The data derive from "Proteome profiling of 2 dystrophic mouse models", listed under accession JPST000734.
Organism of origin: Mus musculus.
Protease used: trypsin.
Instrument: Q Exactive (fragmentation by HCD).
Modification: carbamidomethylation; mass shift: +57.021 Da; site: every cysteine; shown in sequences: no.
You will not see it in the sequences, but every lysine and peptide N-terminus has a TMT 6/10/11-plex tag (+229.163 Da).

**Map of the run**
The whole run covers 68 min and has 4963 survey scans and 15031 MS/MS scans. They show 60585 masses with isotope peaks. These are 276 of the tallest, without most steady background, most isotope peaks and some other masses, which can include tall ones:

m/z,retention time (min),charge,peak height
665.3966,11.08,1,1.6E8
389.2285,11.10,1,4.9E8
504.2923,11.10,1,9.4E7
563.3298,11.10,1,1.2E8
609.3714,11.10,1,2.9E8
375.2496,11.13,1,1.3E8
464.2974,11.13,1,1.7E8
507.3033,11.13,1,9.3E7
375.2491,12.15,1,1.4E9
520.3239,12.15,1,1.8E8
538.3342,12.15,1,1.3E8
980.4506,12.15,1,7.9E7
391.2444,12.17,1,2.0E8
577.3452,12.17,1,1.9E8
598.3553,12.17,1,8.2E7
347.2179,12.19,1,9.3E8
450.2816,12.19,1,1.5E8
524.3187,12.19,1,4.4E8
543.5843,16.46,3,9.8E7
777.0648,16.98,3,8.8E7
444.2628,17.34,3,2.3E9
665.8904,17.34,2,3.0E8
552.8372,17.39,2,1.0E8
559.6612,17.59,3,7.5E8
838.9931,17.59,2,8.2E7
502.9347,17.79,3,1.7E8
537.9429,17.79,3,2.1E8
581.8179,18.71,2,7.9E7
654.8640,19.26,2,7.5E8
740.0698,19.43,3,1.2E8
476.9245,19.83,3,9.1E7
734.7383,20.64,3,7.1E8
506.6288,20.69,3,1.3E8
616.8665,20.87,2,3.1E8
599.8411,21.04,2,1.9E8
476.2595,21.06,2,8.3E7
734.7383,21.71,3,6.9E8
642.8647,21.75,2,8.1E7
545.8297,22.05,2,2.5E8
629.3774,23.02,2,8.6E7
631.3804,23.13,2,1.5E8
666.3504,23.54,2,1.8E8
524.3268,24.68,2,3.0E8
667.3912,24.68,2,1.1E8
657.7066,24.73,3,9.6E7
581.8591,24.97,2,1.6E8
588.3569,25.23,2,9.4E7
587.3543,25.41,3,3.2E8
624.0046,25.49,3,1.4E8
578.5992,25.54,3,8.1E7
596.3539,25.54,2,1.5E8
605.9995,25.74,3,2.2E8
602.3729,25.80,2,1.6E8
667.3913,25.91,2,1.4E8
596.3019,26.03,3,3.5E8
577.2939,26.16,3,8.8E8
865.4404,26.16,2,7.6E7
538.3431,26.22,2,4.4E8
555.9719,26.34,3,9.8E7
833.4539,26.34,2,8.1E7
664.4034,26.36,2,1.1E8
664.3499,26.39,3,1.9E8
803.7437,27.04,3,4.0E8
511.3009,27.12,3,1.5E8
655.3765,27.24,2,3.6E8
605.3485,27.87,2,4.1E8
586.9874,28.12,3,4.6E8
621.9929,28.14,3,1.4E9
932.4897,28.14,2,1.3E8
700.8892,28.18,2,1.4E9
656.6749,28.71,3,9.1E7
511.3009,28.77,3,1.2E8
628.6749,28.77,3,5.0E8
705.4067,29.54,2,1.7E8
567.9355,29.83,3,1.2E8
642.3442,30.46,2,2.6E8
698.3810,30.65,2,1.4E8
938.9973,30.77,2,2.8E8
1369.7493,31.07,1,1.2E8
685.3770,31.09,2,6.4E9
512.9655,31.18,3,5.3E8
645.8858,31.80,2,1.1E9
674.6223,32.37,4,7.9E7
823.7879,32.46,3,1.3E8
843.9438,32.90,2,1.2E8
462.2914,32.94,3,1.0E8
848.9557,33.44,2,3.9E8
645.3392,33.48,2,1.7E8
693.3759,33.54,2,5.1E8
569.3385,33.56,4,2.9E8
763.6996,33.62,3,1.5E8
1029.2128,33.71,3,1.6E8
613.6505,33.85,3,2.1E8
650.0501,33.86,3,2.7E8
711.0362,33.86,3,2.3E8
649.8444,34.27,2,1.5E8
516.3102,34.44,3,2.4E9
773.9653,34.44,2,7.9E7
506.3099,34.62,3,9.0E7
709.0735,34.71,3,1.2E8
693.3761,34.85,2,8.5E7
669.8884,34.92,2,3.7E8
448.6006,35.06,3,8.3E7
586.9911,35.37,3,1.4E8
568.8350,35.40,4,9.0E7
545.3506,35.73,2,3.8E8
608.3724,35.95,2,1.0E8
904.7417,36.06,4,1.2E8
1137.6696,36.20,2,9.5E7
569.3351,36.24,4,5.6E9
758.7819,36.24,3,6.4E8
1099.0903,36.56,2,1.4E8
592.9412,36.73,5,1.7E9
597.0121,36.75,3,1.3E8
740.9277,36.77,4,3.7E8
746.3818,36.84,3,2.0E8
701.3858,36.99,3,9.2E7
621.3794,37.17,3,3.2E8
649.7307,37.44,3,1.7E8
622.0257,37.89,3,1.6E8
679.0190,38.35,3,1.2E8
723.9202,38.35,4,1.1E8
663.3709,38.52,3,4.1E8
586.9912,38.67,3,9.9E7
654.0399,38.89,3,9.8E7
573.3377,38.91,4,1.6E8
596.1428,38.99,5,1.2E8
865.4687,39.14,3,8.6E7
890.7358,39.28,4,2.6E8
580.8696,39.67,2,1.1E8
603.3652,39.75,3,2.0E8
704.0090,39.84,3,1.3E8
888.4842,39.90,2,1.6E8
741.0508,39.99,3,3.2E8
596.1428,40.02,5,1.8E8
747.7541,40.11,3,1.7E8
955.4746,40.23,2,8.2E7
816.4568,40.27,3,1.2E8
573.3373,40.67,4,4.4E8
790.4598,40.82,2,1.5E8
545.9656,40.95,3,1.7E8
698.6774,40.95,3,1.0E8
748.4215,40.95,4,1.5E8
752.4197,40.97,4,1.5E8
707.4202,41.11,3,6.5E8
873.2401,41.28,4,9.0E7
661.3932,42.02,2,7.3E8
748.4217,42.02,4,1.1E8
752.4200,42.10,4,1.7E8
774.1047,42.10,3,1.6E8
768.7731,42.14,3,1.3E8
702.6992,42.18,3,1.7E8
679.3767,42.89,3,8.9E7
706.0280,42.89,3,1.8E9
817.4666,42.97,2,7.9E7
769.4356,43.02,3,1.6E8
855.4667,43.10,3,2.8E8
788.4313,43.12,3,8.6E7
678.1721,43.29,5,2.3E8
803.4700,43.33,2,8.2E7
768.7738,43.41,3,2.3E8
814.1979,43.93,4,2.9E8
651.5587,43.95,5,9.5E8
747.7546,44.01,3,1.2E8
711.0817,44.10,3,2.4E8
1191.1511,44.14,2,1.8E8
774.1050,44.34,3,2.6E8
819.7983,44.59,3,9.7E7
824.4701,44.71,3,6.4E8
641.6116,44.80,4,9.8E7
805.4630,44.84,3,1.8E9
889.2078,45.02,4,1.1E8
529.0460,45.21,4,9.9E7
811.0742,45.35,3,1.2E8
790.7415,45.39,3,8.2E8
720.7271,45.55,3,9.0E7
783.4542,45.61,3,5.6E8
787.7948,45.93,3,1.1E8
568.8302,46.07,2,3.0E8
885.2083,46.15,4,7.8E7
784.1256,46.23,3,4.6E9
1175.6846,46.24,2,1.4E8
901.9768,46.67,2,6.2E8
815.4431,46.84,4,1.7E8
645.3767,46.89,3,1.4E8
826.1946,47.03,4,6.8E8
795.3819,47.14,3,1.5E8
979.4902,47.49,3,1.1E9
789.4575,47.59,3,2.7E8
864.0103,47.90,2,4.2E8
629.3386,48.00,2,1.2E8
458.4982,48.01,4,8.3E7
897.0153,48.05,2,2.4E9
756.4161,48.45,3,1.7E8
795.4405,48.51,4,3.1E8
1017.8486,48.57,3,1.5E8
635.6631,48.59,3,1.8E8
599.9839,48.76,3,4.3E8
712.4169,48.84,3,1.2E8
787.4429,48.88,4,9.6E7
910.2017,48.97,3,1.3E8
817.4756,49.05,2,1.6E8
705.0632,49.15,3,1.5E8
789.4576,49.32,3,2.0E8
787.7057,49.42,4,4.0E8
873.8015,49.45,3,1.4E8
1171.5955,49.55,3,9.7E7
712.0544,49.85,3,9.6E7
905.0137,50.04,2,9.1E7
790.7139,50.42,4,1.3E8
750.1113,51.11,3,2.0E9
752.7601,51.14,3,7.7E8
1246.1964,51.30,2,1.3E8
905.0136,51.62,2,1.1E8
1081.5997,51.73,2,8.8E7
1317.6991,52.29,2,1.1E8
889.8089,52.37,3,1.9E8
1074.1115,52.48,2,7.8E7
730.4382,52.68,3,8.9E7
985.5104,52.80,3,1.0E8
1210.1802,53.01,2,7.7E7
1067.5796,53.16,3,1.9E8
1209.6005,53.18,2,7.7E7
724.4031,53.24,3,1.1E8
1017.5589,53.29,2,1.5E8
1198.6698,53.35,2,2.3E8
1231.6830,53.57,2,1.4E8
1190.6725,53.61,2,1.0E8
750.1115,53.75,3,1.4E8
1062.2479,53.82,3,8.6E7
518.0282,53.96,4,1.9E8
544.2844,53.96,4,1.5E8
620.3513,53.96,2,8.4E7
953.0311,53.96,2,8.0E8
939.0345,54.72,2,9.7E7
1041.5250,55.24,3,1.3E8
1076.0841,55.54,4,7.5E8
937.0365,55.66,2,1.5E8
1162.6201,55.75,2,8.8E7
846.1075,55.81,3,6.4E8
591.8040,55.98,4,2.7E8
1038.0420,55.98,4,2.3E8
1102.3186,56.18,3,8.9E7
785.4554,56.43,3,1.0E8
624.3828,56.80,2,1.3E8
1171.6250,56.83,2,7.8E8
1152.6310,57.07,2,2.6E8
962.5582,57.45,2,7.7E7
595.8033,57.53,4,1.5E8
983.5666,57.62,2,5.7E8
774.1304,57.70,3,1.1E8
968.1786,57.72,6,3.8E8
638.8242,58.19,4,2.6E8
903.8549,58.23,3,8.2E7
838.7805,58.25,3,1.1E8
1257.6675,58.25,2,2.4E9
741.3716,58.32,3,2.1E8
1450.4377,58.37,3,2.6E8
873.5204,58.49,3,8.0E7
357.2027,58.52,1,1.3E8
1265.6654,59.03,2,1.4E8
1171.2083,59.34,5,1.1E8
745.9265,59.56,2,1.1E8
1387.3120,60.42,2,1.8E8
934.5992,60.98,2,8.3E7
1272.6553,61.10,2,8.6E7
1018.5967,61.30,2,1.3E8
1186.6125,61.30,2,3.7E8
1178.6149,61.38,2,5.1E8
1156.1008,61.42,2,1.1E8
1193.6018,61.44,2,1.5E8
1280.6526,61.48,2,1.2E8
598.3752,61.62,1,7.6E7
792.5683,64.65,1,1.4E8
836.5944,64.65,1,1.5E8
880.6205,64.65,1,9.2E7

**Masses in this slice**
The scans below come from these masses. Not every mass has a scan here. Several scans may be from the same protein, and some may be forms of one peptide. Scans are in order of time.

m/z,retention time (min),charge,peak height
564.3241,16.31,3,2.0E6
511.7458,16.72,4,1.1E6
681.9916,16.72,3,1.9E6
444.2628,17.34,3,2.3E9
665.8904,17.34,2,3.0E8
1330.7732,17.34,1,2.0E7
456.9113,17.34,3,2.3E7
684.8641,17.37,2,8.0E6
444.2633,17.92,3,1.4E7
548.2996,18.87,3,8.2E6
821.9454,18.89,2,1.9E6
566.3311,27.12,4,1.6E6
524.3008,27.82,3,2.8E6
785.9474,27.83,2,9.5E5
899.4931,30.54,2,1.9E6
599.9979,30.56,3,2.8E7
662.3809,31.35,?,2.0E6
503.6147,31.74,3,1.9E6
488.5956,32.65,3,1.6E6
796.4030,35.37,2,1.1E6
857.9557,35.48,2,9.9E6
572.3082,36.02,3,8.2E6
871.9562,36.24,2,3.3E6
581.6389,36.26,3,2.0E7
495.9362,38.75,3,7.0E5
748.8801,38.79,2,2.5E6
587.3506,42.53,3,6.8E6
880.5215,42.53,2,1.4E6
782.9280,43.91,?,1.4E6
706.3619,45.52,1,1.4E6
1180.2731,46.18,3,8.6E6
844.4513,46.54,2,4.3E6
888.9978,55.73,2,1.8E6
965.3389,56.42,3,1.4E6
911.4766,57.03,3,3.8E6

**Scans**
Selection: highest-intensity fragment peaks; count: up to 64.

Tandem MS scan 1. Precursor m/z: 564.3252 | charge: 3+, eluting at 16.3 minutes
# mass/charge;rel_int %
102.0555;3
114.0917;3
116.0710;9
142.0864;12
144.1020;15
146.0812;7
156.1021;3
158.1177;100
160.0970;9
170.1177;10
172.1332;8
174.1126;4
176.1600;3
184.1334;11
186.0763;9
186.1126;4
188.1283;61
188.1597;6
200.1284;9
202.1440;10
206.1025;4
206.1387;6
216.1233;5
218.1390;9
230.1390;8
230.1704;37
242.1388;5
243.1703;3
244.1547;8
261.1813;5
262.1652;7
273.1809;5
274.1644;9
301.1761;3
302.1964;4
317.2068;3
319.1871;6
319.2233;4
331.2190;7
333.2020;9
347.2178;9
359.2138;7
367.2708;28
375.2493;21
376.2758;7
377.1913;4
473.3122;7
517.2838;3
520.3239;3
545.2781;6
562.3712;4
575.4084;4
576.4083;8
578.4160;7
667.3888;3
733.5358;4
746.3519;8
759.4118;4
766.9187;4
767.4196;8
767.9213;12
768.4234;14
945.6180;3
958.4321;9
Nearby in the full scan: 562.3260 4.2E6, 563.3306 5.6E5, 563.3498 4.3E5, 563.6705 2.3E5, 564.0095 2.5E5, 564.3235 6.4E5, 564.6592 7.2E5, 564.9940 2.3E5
Peak identities:
y1: 376.2758
y2: 733.5358
y2++: 367.2708
y4: 945.6180
y4++: 473.3122
b1: 359.2138
b3: 545.2781
b5: 746.3519
b7: 958.4321
a1: 331.2190
a3: 517.2838
immonium E: 102.0555
tag ion: 230.1704
Putative peptide: EGESNPDKK
How sure: probable, 90%

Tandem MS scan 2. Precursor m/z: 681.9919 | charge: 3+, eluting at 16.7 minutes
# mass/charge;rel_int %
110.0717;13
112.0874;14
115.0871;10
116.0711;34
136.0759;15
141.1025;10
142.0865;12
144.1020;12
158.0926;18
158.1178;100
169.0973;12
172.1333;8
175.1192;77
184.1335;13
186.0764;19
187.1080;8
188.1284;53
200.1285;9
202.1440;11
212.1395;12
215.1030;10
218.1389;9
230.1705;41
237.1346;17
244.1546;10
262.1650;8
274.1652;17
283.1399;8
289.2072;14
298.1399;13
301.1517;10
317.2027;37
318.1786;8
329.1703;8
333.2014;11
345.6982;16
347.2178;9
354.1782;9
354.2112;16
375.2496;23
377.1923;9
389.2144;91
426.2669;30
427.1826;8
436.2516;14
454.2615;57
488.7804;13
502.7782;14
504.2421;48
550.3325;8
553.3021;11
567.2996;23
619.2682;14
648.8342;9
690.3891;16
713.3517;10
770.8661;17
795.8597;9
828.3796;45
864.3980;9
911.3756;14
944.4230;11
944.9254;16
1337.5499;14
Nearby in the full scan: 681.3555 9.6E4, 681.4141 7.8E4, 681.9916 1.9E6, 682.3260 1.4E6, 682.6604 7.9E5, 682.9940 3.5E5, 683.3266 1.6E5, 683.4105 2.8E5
Peak identities:
y1: 175.1192
y2: 318.1786
y3: 389.2144
y4: 504.2421
y5: 619.2682
y7: 911.3756
y11: 1337.5499
y13++: 795.8597
b1: 317.2027
b2: 454.2615
b4++: 354.2112
b7++: 502.7782
b8++: 567.2996
b9++: 648.8342
b10++: 713.3517
b11++: 770.8661
b12++: 828.3796
y1-NH3: 158.0926
y2-NH3: 301.1517
b2-H2O: 436.2516
b4-NH3: 690.3891
b4-NH3++: 345.6982
a1: 289.2072
a2: 426.2669
internal PA-CO: 141.1025
internal PA: 169.0973
internal AE[+14.0157]-CO: 187.1080
internal AE[+14.0157]: 215.1030
internal PAE: 298.1399
internal PAEE: 427.1826
immonium H: 110.0717
immonium R-NH3: 112.0874
immonium Y: 136.0759
tag ion: 230.1705
Putative peptide: SHPRPAEEYEDDAE[+14.0157]R
How sure: probable, 90%

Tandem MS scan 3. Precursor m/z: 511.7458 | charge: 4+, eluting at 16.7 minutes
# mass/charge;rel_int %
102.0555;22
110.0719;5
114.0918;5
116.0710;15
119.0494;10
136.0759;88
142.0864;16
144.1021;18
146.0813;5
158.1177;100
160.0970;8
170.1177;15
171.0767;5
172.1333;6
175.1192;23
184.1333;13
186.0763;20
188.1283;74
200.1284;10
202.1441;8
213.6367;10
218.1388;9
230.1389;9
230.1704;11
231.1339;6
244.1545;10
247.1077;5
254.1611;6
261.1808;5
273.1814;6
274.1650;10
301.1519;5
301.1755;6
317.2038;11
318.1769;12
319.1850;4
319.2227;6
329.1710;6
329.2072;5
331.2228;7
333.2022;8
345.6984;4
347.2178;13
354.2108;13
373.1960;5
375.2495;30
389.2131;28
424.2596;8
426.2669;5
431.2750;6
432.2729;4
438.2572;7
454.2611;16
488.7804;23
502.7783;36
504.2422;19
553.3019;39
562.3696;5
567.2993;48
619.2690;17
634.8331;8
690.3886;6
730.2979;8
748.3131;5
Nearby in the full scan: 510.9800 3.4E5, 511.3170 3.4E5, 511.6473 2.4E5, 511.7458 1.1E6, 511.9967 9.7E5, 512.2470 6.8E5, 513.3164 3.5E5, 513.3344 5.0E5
The same neutral mass as scan 2, in a different charge state and at about the same time. Shared peaks include scan 2's b4++, b7++, b8++, y1, y2, y3, y4 and y5.
Peak identities:
y1: 175.1192
y2: 318.1769
y3: 389.2131
y4: 504.2422
y5: 619.2690
y6: 748.3131
b1: 317.2038
b2: 454.2611
b4++: 354.2108
b6++: 438.2572
b7++: 502.7783
b8++: 567.2993
y2-NH3: 301.1519
y6-H2O: 730.2979
b4-NH3: 690.3886
b4-NH3++: 345.6984
a2: 426.2669
immonium E: 102.0555
immonium H: 110.0719
immonium Y: 136.0759
tag ion: 230.1704
Putative peptide: SHPRPAEEYEDDAE[+14.0157]R
How sure: probable, 90%

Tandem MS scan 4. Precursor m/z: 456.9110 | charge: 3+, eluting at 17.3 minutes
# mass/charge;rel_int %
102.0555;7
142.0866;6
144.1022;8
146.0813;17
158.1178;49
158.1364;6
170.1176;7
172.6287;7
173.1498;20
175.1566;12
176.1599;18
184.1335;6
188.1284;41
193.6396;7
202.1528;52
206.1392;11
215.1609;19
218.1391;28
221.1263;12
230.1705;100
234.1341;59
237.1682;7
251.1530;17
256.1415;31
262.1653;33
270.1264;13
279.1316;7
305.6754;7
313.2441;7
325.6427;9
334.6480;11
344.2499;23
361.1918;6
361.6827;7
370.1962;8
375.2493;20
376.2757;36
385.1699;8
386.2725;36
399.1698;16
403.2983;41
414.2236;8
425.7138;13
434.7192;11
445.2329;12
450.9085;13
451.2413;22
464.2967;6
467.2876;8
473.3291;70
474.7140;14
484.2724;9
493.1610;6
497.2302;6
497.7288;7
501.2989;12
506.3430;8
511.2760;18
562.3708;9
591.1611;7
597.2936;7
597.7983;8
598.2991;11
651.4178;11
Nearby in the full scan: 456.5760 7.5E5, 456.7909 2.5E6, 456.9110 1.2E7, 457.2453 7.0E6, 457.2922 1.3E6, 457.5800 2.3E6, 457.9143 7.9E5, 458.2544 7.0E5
Peak identities:
y1: 376.2757
y2: 473.3291
y2++: 237.1682
y4++: 370.1962
y5++: 434.7192
b1: 386.2725
b1++: 193.6396
b2: 501.2989
b2++: 251.1530
b4++: 399.1698
b6++: 497.2302
y4-H2O++: 361.1918
y4-NH3++: 361.6827
y5-H2O++: 425.7138
b2-NH3: 484.2724
prec-H2O+++: 450.9085
prec-NH3+++: 451.2413
internal EE[+37.9469]VP: 493.1610
immonium E: 102.0555
tag ion: 230.1705
b6++ isotope: 497.7288
Putative peptide: RDEEVPK with a calcium ion in place of two protons (+37.947 Da); the site is not settled
How sure: probable, 90%

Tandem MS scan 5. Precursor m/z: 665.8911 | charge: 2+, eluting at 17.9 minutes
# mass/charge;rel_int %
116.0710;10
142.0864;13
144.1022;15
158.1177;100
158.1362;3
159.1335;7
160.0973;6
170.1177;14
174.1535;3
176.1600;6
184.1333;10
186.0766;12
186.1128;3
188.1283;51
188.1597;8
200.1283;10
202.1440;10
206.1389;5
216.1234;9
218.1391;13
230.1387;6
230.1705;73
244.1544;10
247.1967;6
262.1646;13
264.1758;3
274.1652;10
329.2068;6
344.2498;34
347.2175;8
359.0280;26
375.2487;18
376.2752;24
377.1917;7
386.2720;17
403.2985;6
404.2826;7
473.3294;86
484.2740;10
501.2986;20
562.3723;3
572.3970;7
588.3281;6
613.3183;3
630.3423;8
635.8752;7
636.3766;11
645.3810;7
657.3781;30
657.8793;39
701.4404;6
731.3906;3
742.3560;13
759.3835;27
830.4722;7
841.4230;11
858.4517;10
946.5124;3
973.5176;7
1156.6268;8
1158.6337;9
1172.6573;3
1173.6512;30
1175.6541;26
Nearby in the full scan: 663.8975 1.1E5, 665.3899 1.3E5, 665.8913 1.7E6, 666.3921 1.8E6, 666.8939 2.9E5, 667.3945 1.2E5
Compared with scan 4, the neutral mass is about 37.94 Da lighter. Shared peaks include scan 4's b1, b2, y1 and y2.
Peak identities:
y1: 376.2752
y2: 473.3294
y3: 572.3970
y4: 701.4404
b1: 386.2720
b2: 501.2986
b3: 630.3423
b4: 759.3835
b5: 858.4517
b2-NH3: 484.2740
b3-NH3: 613.3183
b4-NH3: 742.3560
b5-NH3: 841.4230
a4: 731.3906
prec-NH3++: 657.3781
tag ion: 230.1705
prec-NH3++ isotope: 657.8793
Putative peptide: RDEEVPK
How sure: secure, 99%

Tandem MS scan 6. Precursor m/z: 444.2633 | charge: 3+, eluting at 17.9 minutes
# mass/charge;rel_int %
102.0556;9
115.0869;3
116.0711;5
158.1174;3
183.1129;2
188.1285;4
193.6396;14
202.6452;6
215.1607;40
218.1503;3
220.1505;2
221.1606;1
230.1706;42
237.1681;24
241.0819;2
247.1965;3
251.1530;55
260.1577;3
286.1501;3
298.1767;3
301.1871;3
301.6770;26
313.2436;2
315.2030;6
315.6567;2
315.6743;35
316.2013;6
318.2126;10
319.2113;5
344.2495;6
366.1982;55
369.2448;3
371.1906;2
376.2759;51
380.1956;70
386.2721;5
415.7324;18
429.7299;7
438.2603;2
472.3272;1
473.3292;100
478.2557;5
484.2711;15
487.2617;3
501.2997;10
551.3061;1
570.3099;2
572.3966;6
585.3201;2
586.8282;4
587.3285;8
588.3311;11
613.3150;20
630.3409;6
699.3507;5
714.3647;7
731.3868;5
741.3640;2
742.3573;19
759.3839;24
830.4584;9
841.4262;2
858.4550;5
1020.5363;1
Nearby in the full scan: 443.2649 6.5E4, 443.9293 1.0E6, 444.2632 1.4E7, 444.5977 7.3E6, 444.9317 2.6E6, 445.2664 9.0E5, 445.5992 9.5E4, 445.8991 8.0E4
The same neutral mass as scan 5, in a different charge state and at about the same time. Recurring here: scan 5's b1, b2, b3, b4, b5, y1, y2 and y3.
Peak identities:
y1: 376.2759
y2: 473.3292
y2++: 237.1681
y3: 572.3966
b1: 386.2721
b1++: 193.6396
b2: 501.2997
b2++: 251.1530
b3: 630.3409
b3++: 315.6743
b4: 759.3839
b4++: 380.1956
b5: 858.4550
b5++: 429.7299
b6++: 478.2557
b2-NH3: 484.2711
b3-NH3: 613.3150
b4-NH3: 742.3573
b4-H2O++: 371.1906
b5-NH3: 841.4262
a4: 731.3868
a5: 830.4584
prec-H2O+++: 438.2603
immonium E: 102.0556
tag ion: 230.1706
Putative peptide: RDEEVPK
How sure: secure, 98%

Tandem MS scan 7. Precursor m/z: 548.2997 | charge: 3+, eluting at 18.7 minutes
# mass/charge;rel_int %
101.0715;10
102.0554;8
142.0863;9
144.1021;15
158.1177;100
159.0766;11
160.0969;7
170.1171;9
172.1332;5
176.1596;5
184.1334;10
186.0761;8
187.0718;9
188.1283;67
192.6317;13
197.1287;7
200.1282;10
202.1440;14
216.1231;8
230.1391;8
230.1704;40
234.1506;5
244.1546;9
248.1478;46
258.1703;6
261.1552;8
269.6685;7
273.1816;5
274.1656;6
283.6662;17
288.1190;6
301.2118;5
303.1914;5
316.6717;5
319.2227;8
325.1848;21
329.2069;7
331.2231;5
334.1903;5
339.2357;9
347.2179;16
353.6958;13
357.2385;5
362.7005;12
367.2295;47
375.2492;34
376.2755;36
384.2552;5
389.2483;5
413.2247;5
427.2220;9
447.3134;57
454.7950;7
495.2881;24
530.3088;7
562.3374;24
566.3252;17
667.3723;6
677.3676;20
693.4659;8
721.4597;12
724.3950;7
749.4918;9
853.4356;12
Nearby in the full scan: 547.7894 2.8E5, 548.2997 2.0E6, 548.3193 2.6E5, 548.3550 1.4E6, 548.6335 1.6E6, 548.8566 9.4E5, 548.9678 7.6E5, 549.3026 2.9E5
Peak identities:
y1: 376.2755
y2: 447.3134
y3: 562.3374
y4: 677.3676
b1: 367.2295
b2: 495.2881
b2++: 248.1478
b3: 566.3252
b3++: 283.6662
b4: 667.3723
b4++: 334.1903
b5: 724.3950
b5++: 362.7005
b6: 853.4356
b6++: 427.2220
b4-H2O++: 325.1848
b5-H2O++: 353.6958
a1: 339.2357
internal TG: 159.0766
internal GE: 187.0718
internal TGE: 288.1190
immonium Q: 101.0715
immonium E: 102.0554
tag ion: 230.1704
Putative peptide: HQATGELDDAK
How sure: secure, 99%

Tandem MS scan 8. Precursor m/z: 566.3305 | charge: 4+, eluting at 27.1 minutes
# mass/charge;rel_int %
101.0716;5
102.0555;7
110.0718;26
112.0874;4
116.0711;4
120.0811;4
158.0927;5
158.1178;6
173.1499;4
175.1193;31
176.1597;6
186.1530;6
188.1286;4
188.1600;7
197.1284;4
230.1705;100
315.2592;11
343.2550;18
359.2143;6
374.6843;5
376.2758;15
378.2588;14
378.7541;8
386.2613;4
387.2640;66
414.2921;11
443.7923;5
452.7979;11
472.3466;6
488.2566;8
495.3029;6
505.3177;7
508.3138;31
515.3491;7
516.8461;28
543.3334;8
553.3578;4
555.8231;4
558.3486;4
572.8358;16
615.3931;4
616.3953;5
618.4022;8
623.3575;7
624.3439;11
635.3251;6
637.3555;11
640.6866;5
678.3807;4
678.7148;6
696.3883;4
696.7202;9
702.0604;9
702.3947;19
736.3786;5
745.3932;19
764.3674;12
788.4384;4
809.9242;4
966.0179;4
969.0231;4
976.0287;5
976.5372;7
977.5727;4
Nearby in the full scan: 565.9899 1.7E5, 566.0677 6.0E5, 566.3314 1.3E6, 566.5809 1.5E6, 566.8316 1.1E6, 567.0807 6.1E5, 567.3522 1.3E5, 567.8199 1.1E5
Peak identities:
y1: 175.1193
y4++: 387.2640
y6++: 495.3029
y8++: 624.3439
y12+++: 640.6866
b1: 343.2550
b2: 414.2921
b3: 543.3334
b5++: 508.3138
b6++: 572.8358
b7++: 637.3555
b9++: 745.3932
y1-NH3: 158.0927
y4-NH3++: 378.7541
a1: 315.2592
internal AEK: 558.3486
immonium Q: 101.0716
immonium E: 102.0555
immonium R-NH3: 112.0874
tag ion: 230.1705
Putative peptide: IAEKDEETDQLKR
How sure: favoured, 75%

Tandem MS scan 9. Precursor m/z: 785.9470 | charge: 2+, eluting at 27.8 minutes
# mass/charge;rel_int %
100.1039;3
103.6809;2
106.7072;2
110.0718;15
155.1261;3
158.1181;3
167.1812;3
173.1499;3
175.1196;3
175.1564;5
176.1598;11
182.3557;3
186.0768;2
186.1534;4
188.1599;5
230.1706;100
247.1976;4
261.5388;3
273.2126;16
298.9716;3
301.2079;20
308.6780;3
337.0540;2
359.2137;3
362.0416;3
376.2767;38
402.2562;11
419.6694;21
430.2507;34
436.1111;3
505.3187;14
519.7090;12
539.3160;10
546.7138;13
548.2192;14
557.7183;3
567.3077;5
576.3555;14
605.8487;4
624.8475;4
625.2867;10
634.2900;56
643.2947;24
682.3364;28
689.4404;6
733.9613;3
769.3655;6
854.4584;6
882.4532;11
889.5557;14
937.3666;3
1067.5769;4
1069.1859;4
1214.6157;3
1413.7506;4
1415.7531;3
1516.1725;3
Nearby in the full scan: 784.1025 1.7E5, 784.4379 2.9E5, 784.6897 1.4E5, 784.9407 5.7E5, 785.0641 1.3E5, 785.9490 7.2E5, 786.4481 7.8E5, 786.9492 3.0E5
Peak identities:
y1: 376.2767
y2: 505.3187
y3: 576.3555
y4: 689.4404
y6: 889.5557
b1: 301.2079
b2: 430.2507
b3: 567.3077
b4: 682.3364
b5: 769.3655
b6: 882.4532
a1: 273.2126
a2: 402.2562
a3: 539.3160
a6: 854.4584
immonium H: 110.0718
tag ion: 230.1706
Putative peptide: AEHDSILAEK
How sure: secure, 99%

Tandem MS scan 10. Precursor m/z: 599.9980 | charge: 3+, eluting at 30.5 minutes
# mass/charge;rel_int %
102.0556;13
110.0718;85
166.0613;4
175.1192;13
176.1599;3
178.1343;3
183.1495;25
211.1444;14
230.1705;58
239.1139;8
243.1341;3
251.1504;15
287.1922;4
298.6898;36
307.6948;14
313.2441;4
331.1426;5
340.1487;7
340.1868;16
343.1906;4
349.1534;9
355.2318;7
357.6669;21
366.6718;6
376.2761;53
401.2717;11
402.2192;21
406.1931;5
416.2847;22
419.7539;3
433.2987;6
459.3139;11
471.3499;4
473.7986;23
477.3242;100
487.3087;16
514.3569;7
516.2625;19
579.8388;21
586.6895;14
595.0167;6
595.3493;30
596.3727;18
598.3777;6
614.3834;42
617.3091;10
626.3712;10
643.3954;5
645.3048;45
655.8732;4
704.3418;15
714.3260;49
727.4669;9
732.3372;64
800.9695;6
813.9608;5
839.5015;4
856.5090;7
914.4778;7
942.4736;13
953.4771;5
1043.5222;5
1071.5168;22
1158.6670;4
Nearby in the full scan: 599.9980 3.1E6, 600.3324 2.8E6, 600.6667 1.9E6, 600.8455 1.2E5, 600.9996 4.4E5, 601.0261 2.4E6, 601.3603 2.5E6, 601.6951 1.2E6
Peak identities:
y1: 376.2761
y2: 477.3242
y3: 614.3834
y3++: 307.6948
y4: 727.4669
y5: 856.5090
b1: 287.1922
b2: 402.2192
b3: 516.2625
b4: 645.3048
b5: 732.3372
b7: 942.4736
b8: 1071.5168
y2-H2O: 459.3139
y3-H2O: 596.3727
y3-H2O++: 298.6898
y4-H2O++: 355.2318
y5-H2O++: 419.7539
b5-H2O: 714.3260
a4: 617.3091
a5: 704.3418
a7: 914.4778
a8: 1043.5222
internal PI-CO: 183.1495
internal PI: 211.1444
internal HT: 239.1139
internal IE: 243.1341
internal LH: 251.1504
internal PIE: 340.1868
immonium E: 102.0556
immonium H: 110.0718
tag ion: 230.1705
Putative peptide: GDNQ[+0.9840]SPIELHTK
How sure: secure, 98%

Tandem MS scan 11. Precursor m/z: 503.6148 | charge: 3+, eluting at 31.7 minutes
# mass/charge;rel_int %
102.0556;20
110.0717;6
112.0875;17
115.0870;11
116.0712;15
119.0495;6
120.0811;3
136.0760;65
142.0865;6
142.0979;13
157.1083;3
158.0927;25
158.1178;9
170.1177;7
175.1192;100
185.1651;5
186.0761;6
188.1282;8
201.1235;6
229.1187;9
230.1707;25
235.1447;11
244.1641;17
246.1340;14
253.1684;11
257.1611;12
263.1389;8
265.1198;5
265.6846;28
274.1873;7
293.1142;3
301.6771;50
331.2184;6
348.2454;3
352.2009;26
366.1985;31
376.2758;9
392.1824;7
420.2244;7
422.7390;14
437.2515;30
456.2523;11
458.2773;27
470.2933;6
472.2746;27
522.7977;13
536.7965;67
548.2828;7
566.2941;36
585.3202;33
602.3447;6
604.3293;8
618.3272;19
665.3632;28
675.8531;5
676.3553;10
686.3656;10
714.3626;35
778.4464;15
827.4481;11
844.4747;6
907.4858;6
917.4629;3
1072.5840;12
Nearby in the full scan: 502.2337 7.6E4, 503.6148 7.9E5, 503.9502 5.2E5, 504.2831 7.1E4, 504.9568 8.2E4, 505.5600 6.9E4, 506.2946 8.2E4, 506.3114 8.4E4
Peak identities:
y1: 175.1192
y2: 274.1873
y3: 437.2515
y4: 566.2941
y5: 665.3632
y6: 778.4464
y7: 907.4858
b1: 331.2184
b2++: 244.1641
b3: 602.3447
b3++: 301.6771
b4++: 366.1985
b5: 844.4747
b5++: 422.7390
b6++: 472.2746
b7: 1072.5840
b7++: 536.7965
b8++: 618.3272
y1-H2O: 157.1083
y1-NH3: 158.0927
y2-NH3: 257.1611
y3-NH3: 420.2244
y4-H2O: 548.2828
b2-NH3: 470.2933
b3-NH3: 585.3202
b4-NH3: 714.3626
b5-NH3: 827.4481
internal VE-CO: 201.1235
internal VE: 229.1187
internal YV-CO: 235.1447
internal YV: 263.1389
internal EY-CO: 265.1198
internal EY: 293.1142
internal VEY: 392.1824
immonium E: 102.0556
immonium R-NH3: 112.0875
immonium Y: 136.0760
tag ion: 230.1707
Putative peptide: TRDELVEYVR
How sure: secure, 99%

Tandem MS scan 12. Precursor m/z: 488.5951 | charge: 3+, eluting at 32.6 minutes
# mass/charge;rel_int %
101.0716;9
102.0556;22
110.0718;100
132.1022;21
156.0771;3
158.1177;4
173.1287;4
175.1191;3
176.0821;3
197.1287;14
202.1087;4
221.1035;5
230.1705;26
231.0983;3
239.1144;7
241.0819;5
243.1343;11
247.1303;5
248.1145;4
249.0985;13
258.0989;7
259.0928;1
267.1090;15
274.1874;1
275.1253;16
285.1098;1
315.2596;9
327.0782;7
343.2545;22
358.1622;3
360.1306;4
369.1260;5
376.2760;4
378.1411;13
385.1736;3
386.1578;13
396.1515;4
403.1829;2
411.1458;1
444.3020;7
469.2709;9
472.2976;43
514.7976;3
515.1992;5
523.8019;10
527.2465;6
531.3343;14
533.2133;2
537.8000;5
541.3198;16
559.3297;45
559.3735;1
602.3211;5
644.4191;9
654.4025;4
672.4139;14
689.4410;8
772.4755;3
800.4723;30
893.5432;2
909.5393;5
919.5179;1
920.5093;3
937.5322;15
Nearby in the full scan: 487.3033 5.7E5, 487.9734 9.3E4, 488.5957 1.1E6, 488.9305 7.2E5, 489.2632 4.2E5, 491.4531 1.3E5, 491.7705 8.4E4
Peak identities:
y1: 132.1022
y4: 527.2465
b1: 343.2545
b2: 472.2976
b3: 559.3297
b4: 672.4139
b5: 800.4723
b6: 937.5322
b6++: 469.2709
b7++: 537.8000
b8++: 602.3211
y2-H2O: 243.1343
b3-H2O: 541.3198
b4-H2O: 654.4025
b6-H2O: 919.5179
b6-NH3: 920.5093
a1: 315.2596
a2: 444.3020
a3: 531.3343
a4: 644.4191
a5: 772.4755
a6: 909.5393
internal EE-CO: 231.0983
internal HE-CO: 239.1144
internal EE-H2O: 241.0819
internal HH-CO: 247.1303
internal HE-H2O: 249.0985
internal EE: 259.0928
internal HE: 267.1090
internal HH: 275.1253
internal HEE-H2O: 378.1411
internal HEE: 396.1515
internal QHH: 403.1829
internal HHEE: 533.2133
immonium Q: 101.0716
immonium E: 102.0556
immonium H: 110.0718
tag ion: 230.1705
Putative peptide: LESLQHHEEL
How sure: secure, 99%

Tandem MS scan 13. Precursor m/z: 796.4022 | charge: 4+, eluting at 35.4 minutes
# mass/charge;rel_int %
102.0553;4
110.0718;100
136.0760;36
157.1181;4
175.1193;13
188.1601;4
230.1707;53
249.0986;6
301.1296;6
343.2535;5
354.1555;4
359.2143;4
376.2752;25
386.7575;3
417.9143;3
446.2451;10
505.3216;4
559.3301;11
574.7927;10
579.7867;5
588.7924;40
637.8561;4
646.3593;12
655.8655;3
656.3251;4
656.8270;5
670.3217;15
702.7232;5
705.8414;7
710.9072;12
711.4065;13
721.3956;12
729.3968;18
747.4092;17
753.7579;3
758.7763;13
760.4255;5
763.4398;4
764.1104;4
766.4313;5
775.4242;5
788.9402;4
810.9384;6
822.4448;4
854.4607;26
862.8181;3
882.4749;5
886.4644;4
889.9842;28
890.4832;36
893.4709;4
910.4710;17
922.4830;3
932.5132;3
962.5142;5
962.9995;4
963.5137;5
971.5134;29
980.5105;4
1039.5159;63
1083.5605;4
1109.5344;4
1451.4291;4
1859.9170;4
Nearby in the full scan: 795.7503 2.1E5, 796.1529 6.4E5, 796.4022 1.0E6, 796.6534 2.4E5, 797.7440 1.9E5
Peak identities:
y1: 376.2752
y2: 505.3216
y4: 721.3956
y5: 822.4448
y6: 893.4709
y7: 980.5105
y12++: 886.4644
b1: 359.2143
b2: 446.2451
b3: 559.3301
b4: 646.3593
b5: 747.4092
b6: 910.4710
b7: 1039.5159
b8++: 588.7924
b9++: 670.3217
b10++: 705.8414
y7-H2O: 962.5142
y12-CH4SO++: 854.4607
b5-H2O: 729.3968
b8-H2O++: 579.7867
a6: 882.4749
internal HY: 301.1296
immonium E: 102.0553
immonium H: 110.0718
immonium Y: 136.0760
tag ion: 230.1707
y7-H2O isotope: 963.5137
Putative peptide: ESLSTYEHYASAEM[+15.9949]KSATSEEK at M+1
How sure: secure, 99%

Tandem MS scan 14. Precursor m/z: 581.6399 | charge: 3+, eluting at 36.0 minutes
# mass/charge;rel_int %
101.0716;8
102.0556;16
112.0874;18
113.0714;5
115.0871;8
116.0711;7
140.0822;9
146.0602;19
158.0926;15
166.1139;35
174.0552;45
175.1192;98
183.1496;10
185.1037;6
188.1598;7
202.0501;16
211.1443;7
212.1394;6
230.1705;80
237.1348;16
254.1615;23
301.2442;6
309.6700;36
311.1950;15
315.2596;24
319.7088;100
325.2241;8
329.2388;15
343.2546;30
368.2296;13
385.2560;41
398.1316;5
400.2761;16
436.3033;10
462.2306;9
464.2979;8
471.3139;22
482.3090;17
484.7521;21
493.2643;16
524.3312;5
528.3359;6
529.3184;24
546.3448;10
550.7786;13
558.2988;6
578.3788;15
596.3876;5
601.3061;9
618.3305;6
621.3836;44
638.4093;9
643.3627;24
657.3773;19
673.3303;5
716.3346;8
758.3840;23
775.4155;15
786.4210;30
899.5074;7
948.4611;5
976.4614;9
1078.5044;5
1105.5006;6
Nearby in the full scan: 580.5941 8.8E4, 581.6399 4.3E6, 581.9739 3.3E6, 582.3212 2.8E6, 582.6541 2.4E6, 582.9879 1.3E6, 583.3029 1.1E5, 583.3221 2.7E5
Peak identities:
y1: 175.1192
y3: 385.2560
y5: 638.4093
y5++: 319.7088
y7++: 493.2643
y8++: 550.7786
b1: 343.2546
b2: 471.3139
b3: 528.3359
b4: 643.3627
b5: 758.3840
b6: 976.4614
b7: 1105.5006
y1-NH3: 158.0926
y3-NH3: 368.2296
y4-NH3: 524.3312
y5-NH3: 621.3836
y5-NH3++: 311.1950
y7-NH3++: 484.7521
a1: 315.2596
a6: 948.4611
internal PL-CO: 183.1496
internal PL: 211.1443
internal PR: 254.1615
internal PRPL: 464.2979
immonium Q: 101.0716
immonium E: 102.0556
immonium R-NH3: 112.0874
tag ion: 230.1705
Putative peptide: IQGDDW[+31.9898]EPRPLR
How sure: probable, 90%

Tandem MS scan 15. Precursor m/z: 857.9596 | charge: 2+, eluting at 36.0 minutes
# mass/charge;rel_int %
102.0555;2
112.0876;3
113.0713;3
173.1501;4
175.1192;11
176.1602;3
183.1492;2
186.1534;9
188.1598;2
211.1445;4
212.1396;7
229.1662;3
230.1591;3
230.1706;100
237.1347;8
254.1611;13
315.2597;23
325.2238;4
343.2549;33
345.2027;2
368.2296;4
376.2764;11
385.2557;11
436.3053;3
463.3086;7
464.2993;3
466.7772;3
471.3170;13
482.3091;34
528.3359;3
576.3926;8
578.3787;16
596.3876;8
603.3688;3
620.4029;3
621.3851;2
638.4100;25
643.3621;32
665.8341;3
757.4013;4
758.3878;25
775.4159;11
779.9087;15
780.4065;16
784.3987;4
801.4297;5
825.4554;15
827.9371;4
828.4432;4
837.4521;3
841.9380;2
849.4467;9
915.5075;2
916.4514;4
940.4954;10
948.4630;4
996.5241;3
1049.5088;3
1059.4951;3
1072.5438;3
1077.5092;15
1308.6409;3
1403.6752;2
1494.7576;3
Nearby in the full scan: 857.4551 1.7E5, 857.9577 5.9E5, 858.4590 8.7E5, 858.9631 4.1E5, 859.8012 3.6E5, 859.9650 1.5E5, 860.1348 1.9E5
Relative to scan 14, this peptide measures about 27.99 Da lighter. Recurring here: that scan's b1, b2, b3, b4, b5, y1, y3 and y5. Moved by the same mass: that scan's b6 to 948.4630, b7 to 1077.5092.
Peak identities:
y1: 175.1192
y3: 385.2557
y5: 638.4100
b1: 343.2549
b2: 471.3170
b3: 528.3359
b4: 643.3621
b5: 758.3878
b6: 948.4630
b7: 1077.5092
b9++: 665.8341
y3-NH3: 368.2296
y5-NH3: 621.3851
y7-NH3: 940.4954
b7-H2O: 1059.4951
a1: 315.2597
a7: 1049.5088
prec-NH3++: 849.4467
internal PRPL: 464.2993
immonium E: 102.0555
immonium R-NH3: 112.0876
tag ion: 230.1706
Putative peptide: IQGDDW[+3.9949]EPRPLR
How sure: probable, 90%

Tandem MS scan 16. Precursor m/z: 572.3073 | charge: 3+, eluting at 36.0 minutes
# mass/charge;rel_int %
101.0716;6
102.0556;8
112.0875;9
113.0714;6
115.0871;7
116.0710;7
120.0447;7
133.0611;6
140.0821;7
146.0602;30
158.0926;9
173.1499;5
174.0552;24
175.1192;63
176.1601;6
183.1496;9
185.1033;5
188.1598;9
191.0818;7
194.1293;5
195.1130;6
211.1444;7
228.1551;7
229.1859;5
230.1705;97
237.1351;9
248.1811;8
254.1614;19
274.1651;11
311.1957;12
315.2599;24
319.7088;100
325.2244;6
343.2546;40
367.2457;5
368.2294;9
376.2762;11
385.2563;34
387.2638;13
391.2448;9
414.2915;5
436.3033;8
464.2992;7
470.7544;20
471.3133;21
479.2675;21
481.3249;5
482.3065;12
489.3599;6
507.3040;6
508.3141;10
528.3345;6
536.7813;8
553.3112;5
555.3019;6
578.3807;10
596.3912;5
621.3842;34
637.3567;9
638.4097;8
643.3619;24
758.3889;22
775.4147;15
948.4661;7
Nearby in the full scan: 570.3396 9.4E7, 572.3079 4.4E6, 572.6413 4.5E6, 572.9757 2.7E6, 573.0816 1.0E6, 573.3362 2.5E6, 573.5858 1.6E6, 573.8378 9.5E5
Same neutral mass as scan 15, at another charge and at about the same time. Recurring here: that scan's b2, b3, b4, b5, b6, y1, y3 and y5.
Peak identities:
y1: 175.1192
y3: 385.2563
y5: 638.4097
y5++: 319.7088
y7++: 479.2675
y8++: 536.7813
b1: 343.2546
b2: 471.3133
b3: 528.3345
b4: 643.3619
b5: 758.3889
b6: 948.4661
y1-NH3: 158.0926
y3-H2O: 367.2457
y3-NH3: 368.2294
y5-NH3: 621.3842
y5-NH3++: 311.1957
y7-NH3++: 470.7544
a1: 315.2599
internal PL-CO: 183.1496
internal PL: 211.1444
internal PR: 254.1614
internal PRPL: 464.2992
immonium Q: 101.0716
immonium E: 102.0556
immonium R-NH3: 112.0875
tag ion: 230.1705
Putative peptide: IQGDDW[+3.9949]EPRPLR
How sure: probable, 90%

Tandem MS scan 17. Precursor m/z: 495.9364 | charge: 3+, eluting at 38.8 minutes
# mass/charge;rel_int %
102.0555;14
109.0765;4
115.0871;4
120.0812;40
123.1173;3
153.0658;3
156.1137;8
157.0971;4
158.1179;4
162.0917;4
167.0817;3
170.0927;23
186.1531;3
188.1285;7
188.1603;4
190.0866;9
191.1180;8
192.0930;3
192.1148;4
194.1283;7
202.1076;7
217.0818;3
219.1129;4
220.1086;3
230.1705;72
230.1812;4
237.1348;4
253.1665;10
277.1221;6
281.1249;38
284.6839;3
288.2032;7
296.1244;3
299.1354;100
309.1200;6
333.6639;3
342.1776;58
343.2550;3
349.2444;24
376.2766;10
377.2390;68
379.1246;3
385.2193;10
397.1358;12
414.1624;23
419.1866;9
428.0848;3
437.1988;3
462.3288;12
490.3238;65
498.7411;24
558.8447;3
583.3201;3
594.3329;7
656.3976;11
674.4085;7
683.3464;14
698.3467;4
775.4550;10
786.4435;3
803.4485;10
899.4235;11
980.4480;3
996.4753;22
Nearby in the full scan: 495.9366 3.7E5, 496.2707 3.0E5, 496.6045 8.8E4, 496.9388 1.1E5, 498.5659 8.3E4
Peak identities: no ion series assigned
Putative peptide: no peptide assigned

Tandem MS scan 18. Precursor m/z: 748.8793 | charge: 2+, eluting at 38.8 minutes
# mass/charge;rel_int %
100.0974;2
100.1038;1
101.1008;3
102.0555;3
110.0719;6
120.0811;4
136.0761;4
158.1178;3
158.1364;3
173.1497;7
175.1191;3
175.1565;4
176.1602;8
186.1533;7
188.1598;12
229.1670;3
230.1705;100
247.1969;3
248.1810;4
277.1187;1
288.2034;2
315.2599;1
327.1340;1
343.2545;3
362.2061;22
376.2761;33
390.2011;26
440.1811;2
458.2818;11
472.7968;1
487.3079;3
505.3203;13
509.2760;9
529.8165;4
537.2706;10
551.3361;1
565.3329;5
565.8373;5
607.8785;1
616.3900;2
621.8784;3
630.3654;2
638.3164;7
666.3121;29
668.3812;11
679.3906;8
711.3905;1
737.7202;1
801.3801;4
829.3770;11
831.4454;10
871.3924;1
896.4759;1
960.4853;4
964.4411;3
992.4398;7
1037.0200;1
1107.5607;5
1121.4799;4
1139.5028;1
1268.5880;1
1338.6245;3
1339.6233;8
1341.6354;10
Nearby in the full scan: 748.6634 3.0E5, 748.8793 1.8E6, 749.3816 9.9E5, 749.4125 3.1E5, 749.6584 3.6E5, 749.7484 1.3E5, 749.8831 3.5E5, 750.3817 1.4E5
Peak identities:
y1: 376.2761
y2: 505.3203
y3: 668.3812
y4: 831.4454
y5: 960.4853
y6: 1107.5607
b1: 390.2011
b2: 537.2706
b3: 666.3121
b4: 829.3770
b5: 992.4398
b6: 1121.4799
y2-H2O: 487.3079
a1: 362.2061
a2: 509.2760
a3: 638.3164
a4: 801.3801
a5: 964.4411
internal FE: 277.1187
internal YY: 327.1340
internal FEY: 440.1811
immonium E: 102.0555
immonium F: 120.0811
immonium Y: 136.0761
tag ion: 230.1705
Putative peptide: CFEYYEK
How sure: secure, 99%

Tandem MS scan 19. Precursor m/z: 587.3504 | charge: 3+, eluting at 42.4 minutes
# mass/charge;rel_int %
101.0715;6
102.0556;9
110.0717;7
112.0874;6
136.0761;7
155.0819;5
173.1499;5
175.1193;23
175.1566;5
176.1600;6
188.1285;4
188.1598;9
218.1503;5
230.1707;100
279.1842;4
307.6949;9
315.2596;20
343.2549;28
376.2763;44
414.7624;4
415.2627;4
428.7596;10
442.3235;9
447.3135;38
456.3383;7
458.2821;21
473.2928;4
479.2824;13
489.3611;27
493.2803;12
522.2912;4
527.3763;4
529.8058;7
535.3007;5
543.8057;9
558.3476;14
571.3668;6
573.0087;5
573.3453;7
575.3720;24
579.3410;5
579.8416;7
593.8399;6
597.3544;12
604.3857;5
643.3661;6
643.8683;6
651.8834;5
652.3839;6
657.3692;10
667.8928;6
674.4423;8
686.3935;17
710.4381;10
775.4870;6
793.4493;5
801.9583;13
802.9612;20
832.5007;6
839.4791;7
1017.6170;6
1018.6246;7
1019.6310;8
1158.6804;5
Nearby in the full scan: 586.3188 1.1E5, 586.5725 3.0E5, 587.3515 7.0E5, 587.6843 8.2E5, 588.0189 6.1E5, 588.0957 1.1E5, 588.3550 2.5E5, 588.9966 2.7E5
Peak identities:
y1: 376.2763
y2: 447.3135
y3: 575.3720
y4: 674.4423
y5: 775.4870
y9++: 651.8834
b1: 343.2549
b2: 458.2821
b3++: 307.6949
b5++: 428.7596
b6++: 493.2803
b7++: 543.8057
b9++: 657.3692
y3-NH3: 558.3476
y9-NH3++: 643.3661
b3-NH3: 597.3544
b4-NH3: 710.4381
b5-NH3: 839.4791
a1: 315.2596
immonium Q: 101.0715
immonium E: 102.0556
immonium R-NH3: 112.0874
tag ion: 230.1707
y9-NH3++ isotope: 643.8683
y9++ isotope: 652.3839
Putative peptide: LDRLEETVQAK
How sure: secure, 99%

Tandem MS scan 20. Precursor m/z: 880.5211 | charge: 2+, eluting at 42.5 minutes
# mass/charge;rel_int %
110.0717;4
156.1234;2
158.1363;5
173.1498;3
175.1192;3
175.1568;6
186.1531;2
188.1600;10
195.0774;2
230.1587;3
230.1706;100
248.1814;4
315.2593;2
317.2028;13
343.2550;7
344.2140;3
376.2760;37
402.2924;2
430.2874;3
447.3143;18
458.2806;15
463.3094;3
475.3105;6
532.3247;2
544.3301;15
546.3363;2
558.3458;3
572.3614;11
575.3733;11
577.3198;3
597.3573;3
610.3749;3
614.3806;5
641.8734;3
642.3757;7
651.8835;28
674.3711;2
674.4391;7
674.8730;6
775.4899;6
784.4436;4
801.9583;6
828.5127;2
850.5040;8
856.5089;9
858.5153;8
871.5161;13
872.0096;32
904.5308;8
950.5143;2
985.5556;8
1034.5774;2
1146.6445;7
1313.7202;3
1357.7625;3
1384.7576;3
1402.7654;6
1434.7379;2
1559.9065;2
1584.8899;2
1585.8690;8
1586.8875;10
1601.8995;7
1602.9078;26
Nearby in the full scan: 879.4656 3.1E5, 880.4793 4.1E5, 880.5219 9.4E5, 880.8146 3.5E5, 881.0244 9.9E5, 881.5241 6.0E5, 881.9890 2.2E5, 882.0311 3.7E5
The same neutral mass as scan 19, in a different charge state and at about the same time. Shared peaks include scan 19's b1, b2, y1, y2, y3, y4, y5 and y9++.
Peak identities:
y1: 376.2760
y2: 447.3143
y3: 575.3733
y4: 674.4391
y5: 775.4899
y6: 904.5308
y8: 1146.6445
y9++: 651.8835
b1: 343.2550
b2: 458.2806
b3: 614.3806
b5: 856.5089
b6: 985.5556
b9: 1313.7202
b10: 1384.7576
y3-NH3: 558.3458
b3-NH3: 597.3573
a1: 315.2593
a2: 430.2874
a5: 828.5127
prec-H2O++: 871.5161
prec-NH3++: 872.0096
tag ion: 230.1706
Putative peptide: LDRLEETVQAK
How sure: secure, 99%

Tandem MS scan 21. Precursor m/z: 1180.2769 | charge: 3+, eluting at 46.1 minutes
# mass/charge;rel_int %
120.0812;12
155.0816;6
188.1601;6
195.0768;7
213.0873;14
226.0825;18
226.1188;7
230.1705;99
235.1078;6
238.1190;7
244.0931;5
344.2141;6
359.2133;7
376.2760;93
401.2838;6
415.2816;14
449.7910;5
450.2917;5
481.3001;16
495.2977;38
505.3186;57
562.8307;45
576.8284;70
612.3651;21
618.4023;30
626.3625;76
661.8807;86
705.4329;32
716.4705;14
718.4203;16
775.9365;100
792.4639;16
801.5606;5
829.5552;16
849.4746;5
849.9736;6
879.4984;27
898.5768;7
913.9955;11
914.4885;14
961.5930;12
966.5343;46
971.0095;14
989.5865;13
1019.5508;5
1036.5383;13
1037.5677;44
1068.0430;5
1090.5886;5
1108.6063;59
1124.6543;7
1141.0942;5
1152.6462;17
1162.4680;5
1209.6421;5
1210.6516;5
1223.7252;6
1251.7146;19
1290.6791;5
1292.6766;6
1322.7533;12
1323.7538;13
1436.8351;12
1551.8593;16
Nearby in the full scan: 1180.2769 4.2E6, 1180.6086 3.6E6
Peak identities:
y1: 376.2760
y2: 505.3186
y3: 618.4023
y4: 705.4329
y5: 792.4639
y6: 879.4984
y7: 966.5343
y8: 1037.5677
y9: 1108.6063
y10: 1209.6421
b1: 359.2133
b2: 716.4705
b3: 829.5552
b3++: 415.2816
b4: 989.5865
b4++: 495.2977
b5: 1152.6462
b5++: 576.8284
b6: 1251.7146
b6++: 626.3625
b7: 1322.7533
b7++: 661.8807
b8++: 718.4203
b9++: 775.9365
b10++: 849.4746
y4-H2O++: 344.2141
y8-H2O: 1019.5508
y9-H2O: 1090.5886
a3: 801.5606
a4: 961.5930
a5: 1124.6543
a6: 1223.7252
immonium F: 120.0812
tag ion: 230.1705
b10++ isotope: 849.9736
y10 isotope: 1210.6516
b7 isotope: 1323.7538
Putative peptide: EKLCYVALDFE[+14.0157]QE[+14.0157]M[+15.9949]ATAASSSSLEK
How sure: favoured, 70%

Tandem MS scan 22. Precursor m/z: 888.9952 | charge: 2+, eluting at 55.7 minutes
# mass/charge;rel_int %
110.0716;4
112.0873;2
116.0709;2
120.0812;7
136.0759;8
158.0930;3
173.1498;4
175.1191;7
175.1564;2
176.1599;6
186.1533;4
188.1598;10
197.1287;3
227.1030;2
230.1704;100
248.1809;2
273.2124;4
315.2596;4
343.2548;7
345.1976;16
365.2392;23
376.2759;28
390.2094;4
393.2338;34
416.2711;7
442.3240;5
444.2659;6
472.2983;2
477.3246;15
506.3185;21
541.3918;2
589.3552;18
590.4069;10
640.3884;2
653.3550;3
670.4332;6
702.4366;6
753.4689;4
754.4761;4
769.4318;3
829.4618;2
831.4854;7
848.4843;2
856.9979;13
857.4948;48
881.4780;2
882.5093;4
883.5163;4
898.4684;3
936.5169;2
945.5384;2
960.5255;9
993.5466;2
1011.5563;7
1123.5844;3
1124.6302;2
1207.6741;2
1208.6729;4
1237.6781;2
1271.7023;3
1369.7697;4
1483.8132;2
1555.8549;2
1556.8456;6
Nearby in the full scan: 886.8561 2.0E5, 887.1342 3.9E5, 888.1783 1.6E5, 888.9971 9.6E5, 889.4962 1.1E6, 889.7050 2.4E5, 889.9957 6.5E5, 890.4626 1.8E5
Peak identities:
y1: 376.2759
y2: 477.3246
y3: 590.4069
y4: 753.4689
y5: 882.5093
y6: 1011.5563
y7: 1124.6302
b1: 393.2338
b2: 506.3185
b3: 653.3550
y6-H2O: 993.5466
y8-CH4SO: 1207.6741
b3-CH4SO: 589.3552
b4-CH4SO: 702.4366
b5-CH4SO: 831.4854
b6-CH4SO: 960.5255
b7-CH4SO: 1123.5844
a1: 365.2392
prec-CH4SO++: 856.9979
immonium Y: 136.0759
tag ion: 230.1704
y5 isotope: 883.5163
Putative peptide: YLM[+15.9949]IEEYLTK
How sure: secure, 99%

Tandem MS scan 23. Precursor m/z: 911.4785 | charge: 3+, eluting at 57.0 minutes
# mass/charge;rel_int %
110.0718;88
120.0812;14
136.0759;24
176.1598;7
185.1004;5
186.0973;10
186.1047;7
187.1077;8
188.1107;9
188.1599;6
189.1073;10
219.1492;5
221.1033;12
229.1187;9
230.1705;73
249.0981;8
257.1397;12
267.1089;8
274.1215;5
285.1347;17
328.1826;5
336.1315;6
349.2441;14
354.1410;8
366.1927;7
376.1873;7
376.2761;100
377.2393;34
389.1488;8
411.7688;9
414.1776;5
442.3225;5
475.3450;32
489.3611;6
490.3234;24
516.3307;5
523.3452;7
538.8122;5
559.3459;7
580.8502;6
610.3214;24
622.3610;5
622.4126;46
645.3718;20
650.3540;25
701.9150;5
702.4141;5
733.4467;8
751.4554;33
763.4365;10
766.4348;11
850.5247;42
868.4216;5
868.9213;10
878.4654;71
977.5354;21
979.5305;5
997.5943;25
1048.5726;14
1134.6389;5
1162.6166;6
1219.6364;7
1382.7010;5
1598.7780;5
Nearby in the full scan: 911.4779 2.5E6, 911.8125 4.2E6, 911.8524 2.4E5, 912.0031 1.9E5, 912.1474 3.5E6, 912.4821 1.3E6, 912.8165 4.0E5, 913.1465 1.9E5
Peak identities:
y1: 376.2761
y2: 475.3450
y3: 622.4126
y4: 751.4554
y5: 850.5247
y6: 997.5943
b1: 377.2393
b2: 490.3234
b3: 650.3540
b4: 763.4365
b5: 878.4654
b6: 977.5354
b7: 1048.5726
b8: 1162.6166
b9: 1219.6364
b10: 1382.7010
b12: 1598.7780
b13++: 868.4216
y4-H2O: 733.4467
a1: 349.2441
a3: 622.3610
internal LD: 229.1187
internal EH-H2O: 249.0981
internal HF-CO: 257.1397
internal EH: 267.1089
internal IC: 274.1215
internal HF: 285.1347
internal SEH-H2O: 336.1315
internal SEH: 354.1410
internal FVE: 376.1873
internal CLD: 389.1488
internal EHF: 414.1776
immonium H: 110.0718
immonium F: 120.0812
immonium Y: 136.0759
tag ion: 230.1705
Putative peptide: FICLDVANGYSEHFVEFVK
How sure: secure, 99%

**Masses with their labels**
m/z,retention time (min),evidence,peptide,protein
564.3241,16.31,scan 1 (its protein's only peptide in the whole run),EGESNPDKK,Ubr5 (rests on one peptide)
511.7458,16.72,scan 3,SHPRPAEEYEDDAE[+14.0157]R,Ttn
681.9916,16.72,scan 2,SHPRPAEEYEDDAE[+14.0157]R,Ttn
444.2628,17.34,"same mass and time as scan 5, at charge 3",RDEEVPK,Ttn
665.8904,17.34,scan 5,RDEEVPK,Ttn
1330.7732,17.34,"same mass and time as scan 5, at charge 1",RDEEVPK,Ttn
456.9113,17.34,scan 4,"RDEEVPK plus a calcium ion in place of two protons (+37.947 Da), site not determined",Ttn
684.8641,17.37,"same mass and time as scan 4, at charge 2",RDEEVPK with a calcium ion in place of two protons (+37.947 Da); the site is not settled,Ttn
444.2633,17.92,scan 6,RDEEVPK,Ttn
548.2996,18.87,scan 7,HQATGELDDAK,Vwa8
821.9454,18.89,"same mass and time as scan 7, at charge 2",HQATGELDDAK,Vwa8
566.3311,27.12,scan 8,IAEKDEETDQLKR (uncertain),-
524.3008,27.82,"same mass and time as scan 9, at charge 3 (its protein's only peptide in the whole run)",AEHDSILAEK,Tars1 (rests on one peptide)
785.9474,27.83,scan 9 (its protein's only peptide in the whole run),AEHDSILAEK,Tars1 (rests on one peptide)
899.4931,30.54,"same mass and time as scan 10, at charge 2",GDNQ[+0.9840]SPIELHTK,Ca3
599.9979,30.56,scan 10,GDNQ[+0.9840]SPIELHTK,Ca3
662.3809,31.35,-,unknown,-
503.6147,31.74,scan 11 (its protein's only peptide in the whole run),TRDELVEYVR,Ccdc91 (rests on one peptide)
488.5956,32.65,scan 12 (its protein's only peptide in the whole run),LESLQHHEEL,Pfkp (rests on one peptide)
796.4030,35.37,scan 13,ESLSTYEHYASAEM[+15.9949]KSATSEEK at M+1,Ttn
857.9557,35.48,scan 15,IQGDDW[+3.9949]EPRPLR,Bag3
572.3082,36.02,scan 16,IQGDDW[+3.9949]EPRPLR,Bag3
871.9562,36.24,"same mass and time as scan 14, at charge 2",IQGDDW[+31.9898]EPRPLR,Bag3
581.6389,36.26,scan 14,IQGDDW[+31.9898]EPRPLR,Bag3
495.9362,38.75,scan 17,unknown,-
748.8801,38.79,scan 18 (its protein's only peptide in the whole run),CFEYYEK,Asb13 (rests on one peptide)
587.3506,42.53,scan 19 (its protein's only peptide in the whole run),LDRLEETVQAK,Coro1a (rests on one peptide)
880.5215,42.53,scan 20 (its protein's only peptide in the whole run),LDRLEETVQAK,Coro1a (rests on one peptide)
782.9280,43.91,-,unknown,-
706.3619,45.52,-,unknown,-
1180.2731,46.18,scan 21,EKLCYVALDFE[+14.0157]QE[+14.0157]M[+15.9949]ATAASSSSLEK (uncertain),"Actg1 (or a close relative), if the peptide is right"
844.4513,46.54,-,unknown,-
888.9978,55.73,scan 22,YLM[+15.9949]IEEYLTK,Bag3
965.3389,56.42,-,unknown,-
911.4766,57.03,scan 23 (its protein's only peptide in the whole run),FICLDVANGYSEHFVEFVK,Gmpr (rests on one peptide)

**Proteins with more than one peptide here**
- Scans 2, 3, 4, 5, 6 and 13: 3 peptides of Titin (Ttn, A2ASS6). These scans cover residues 34081-34095, 34265-34271 and 34312-34333 of its 35213 residues.
- Scans 14, 15, 16 and 22: 2 peptides of BAG family molecular chaperone regulator 3 (Bag3, Q9JLV1). These scans cover residues 256-267 and 456-465 of its 577 residues.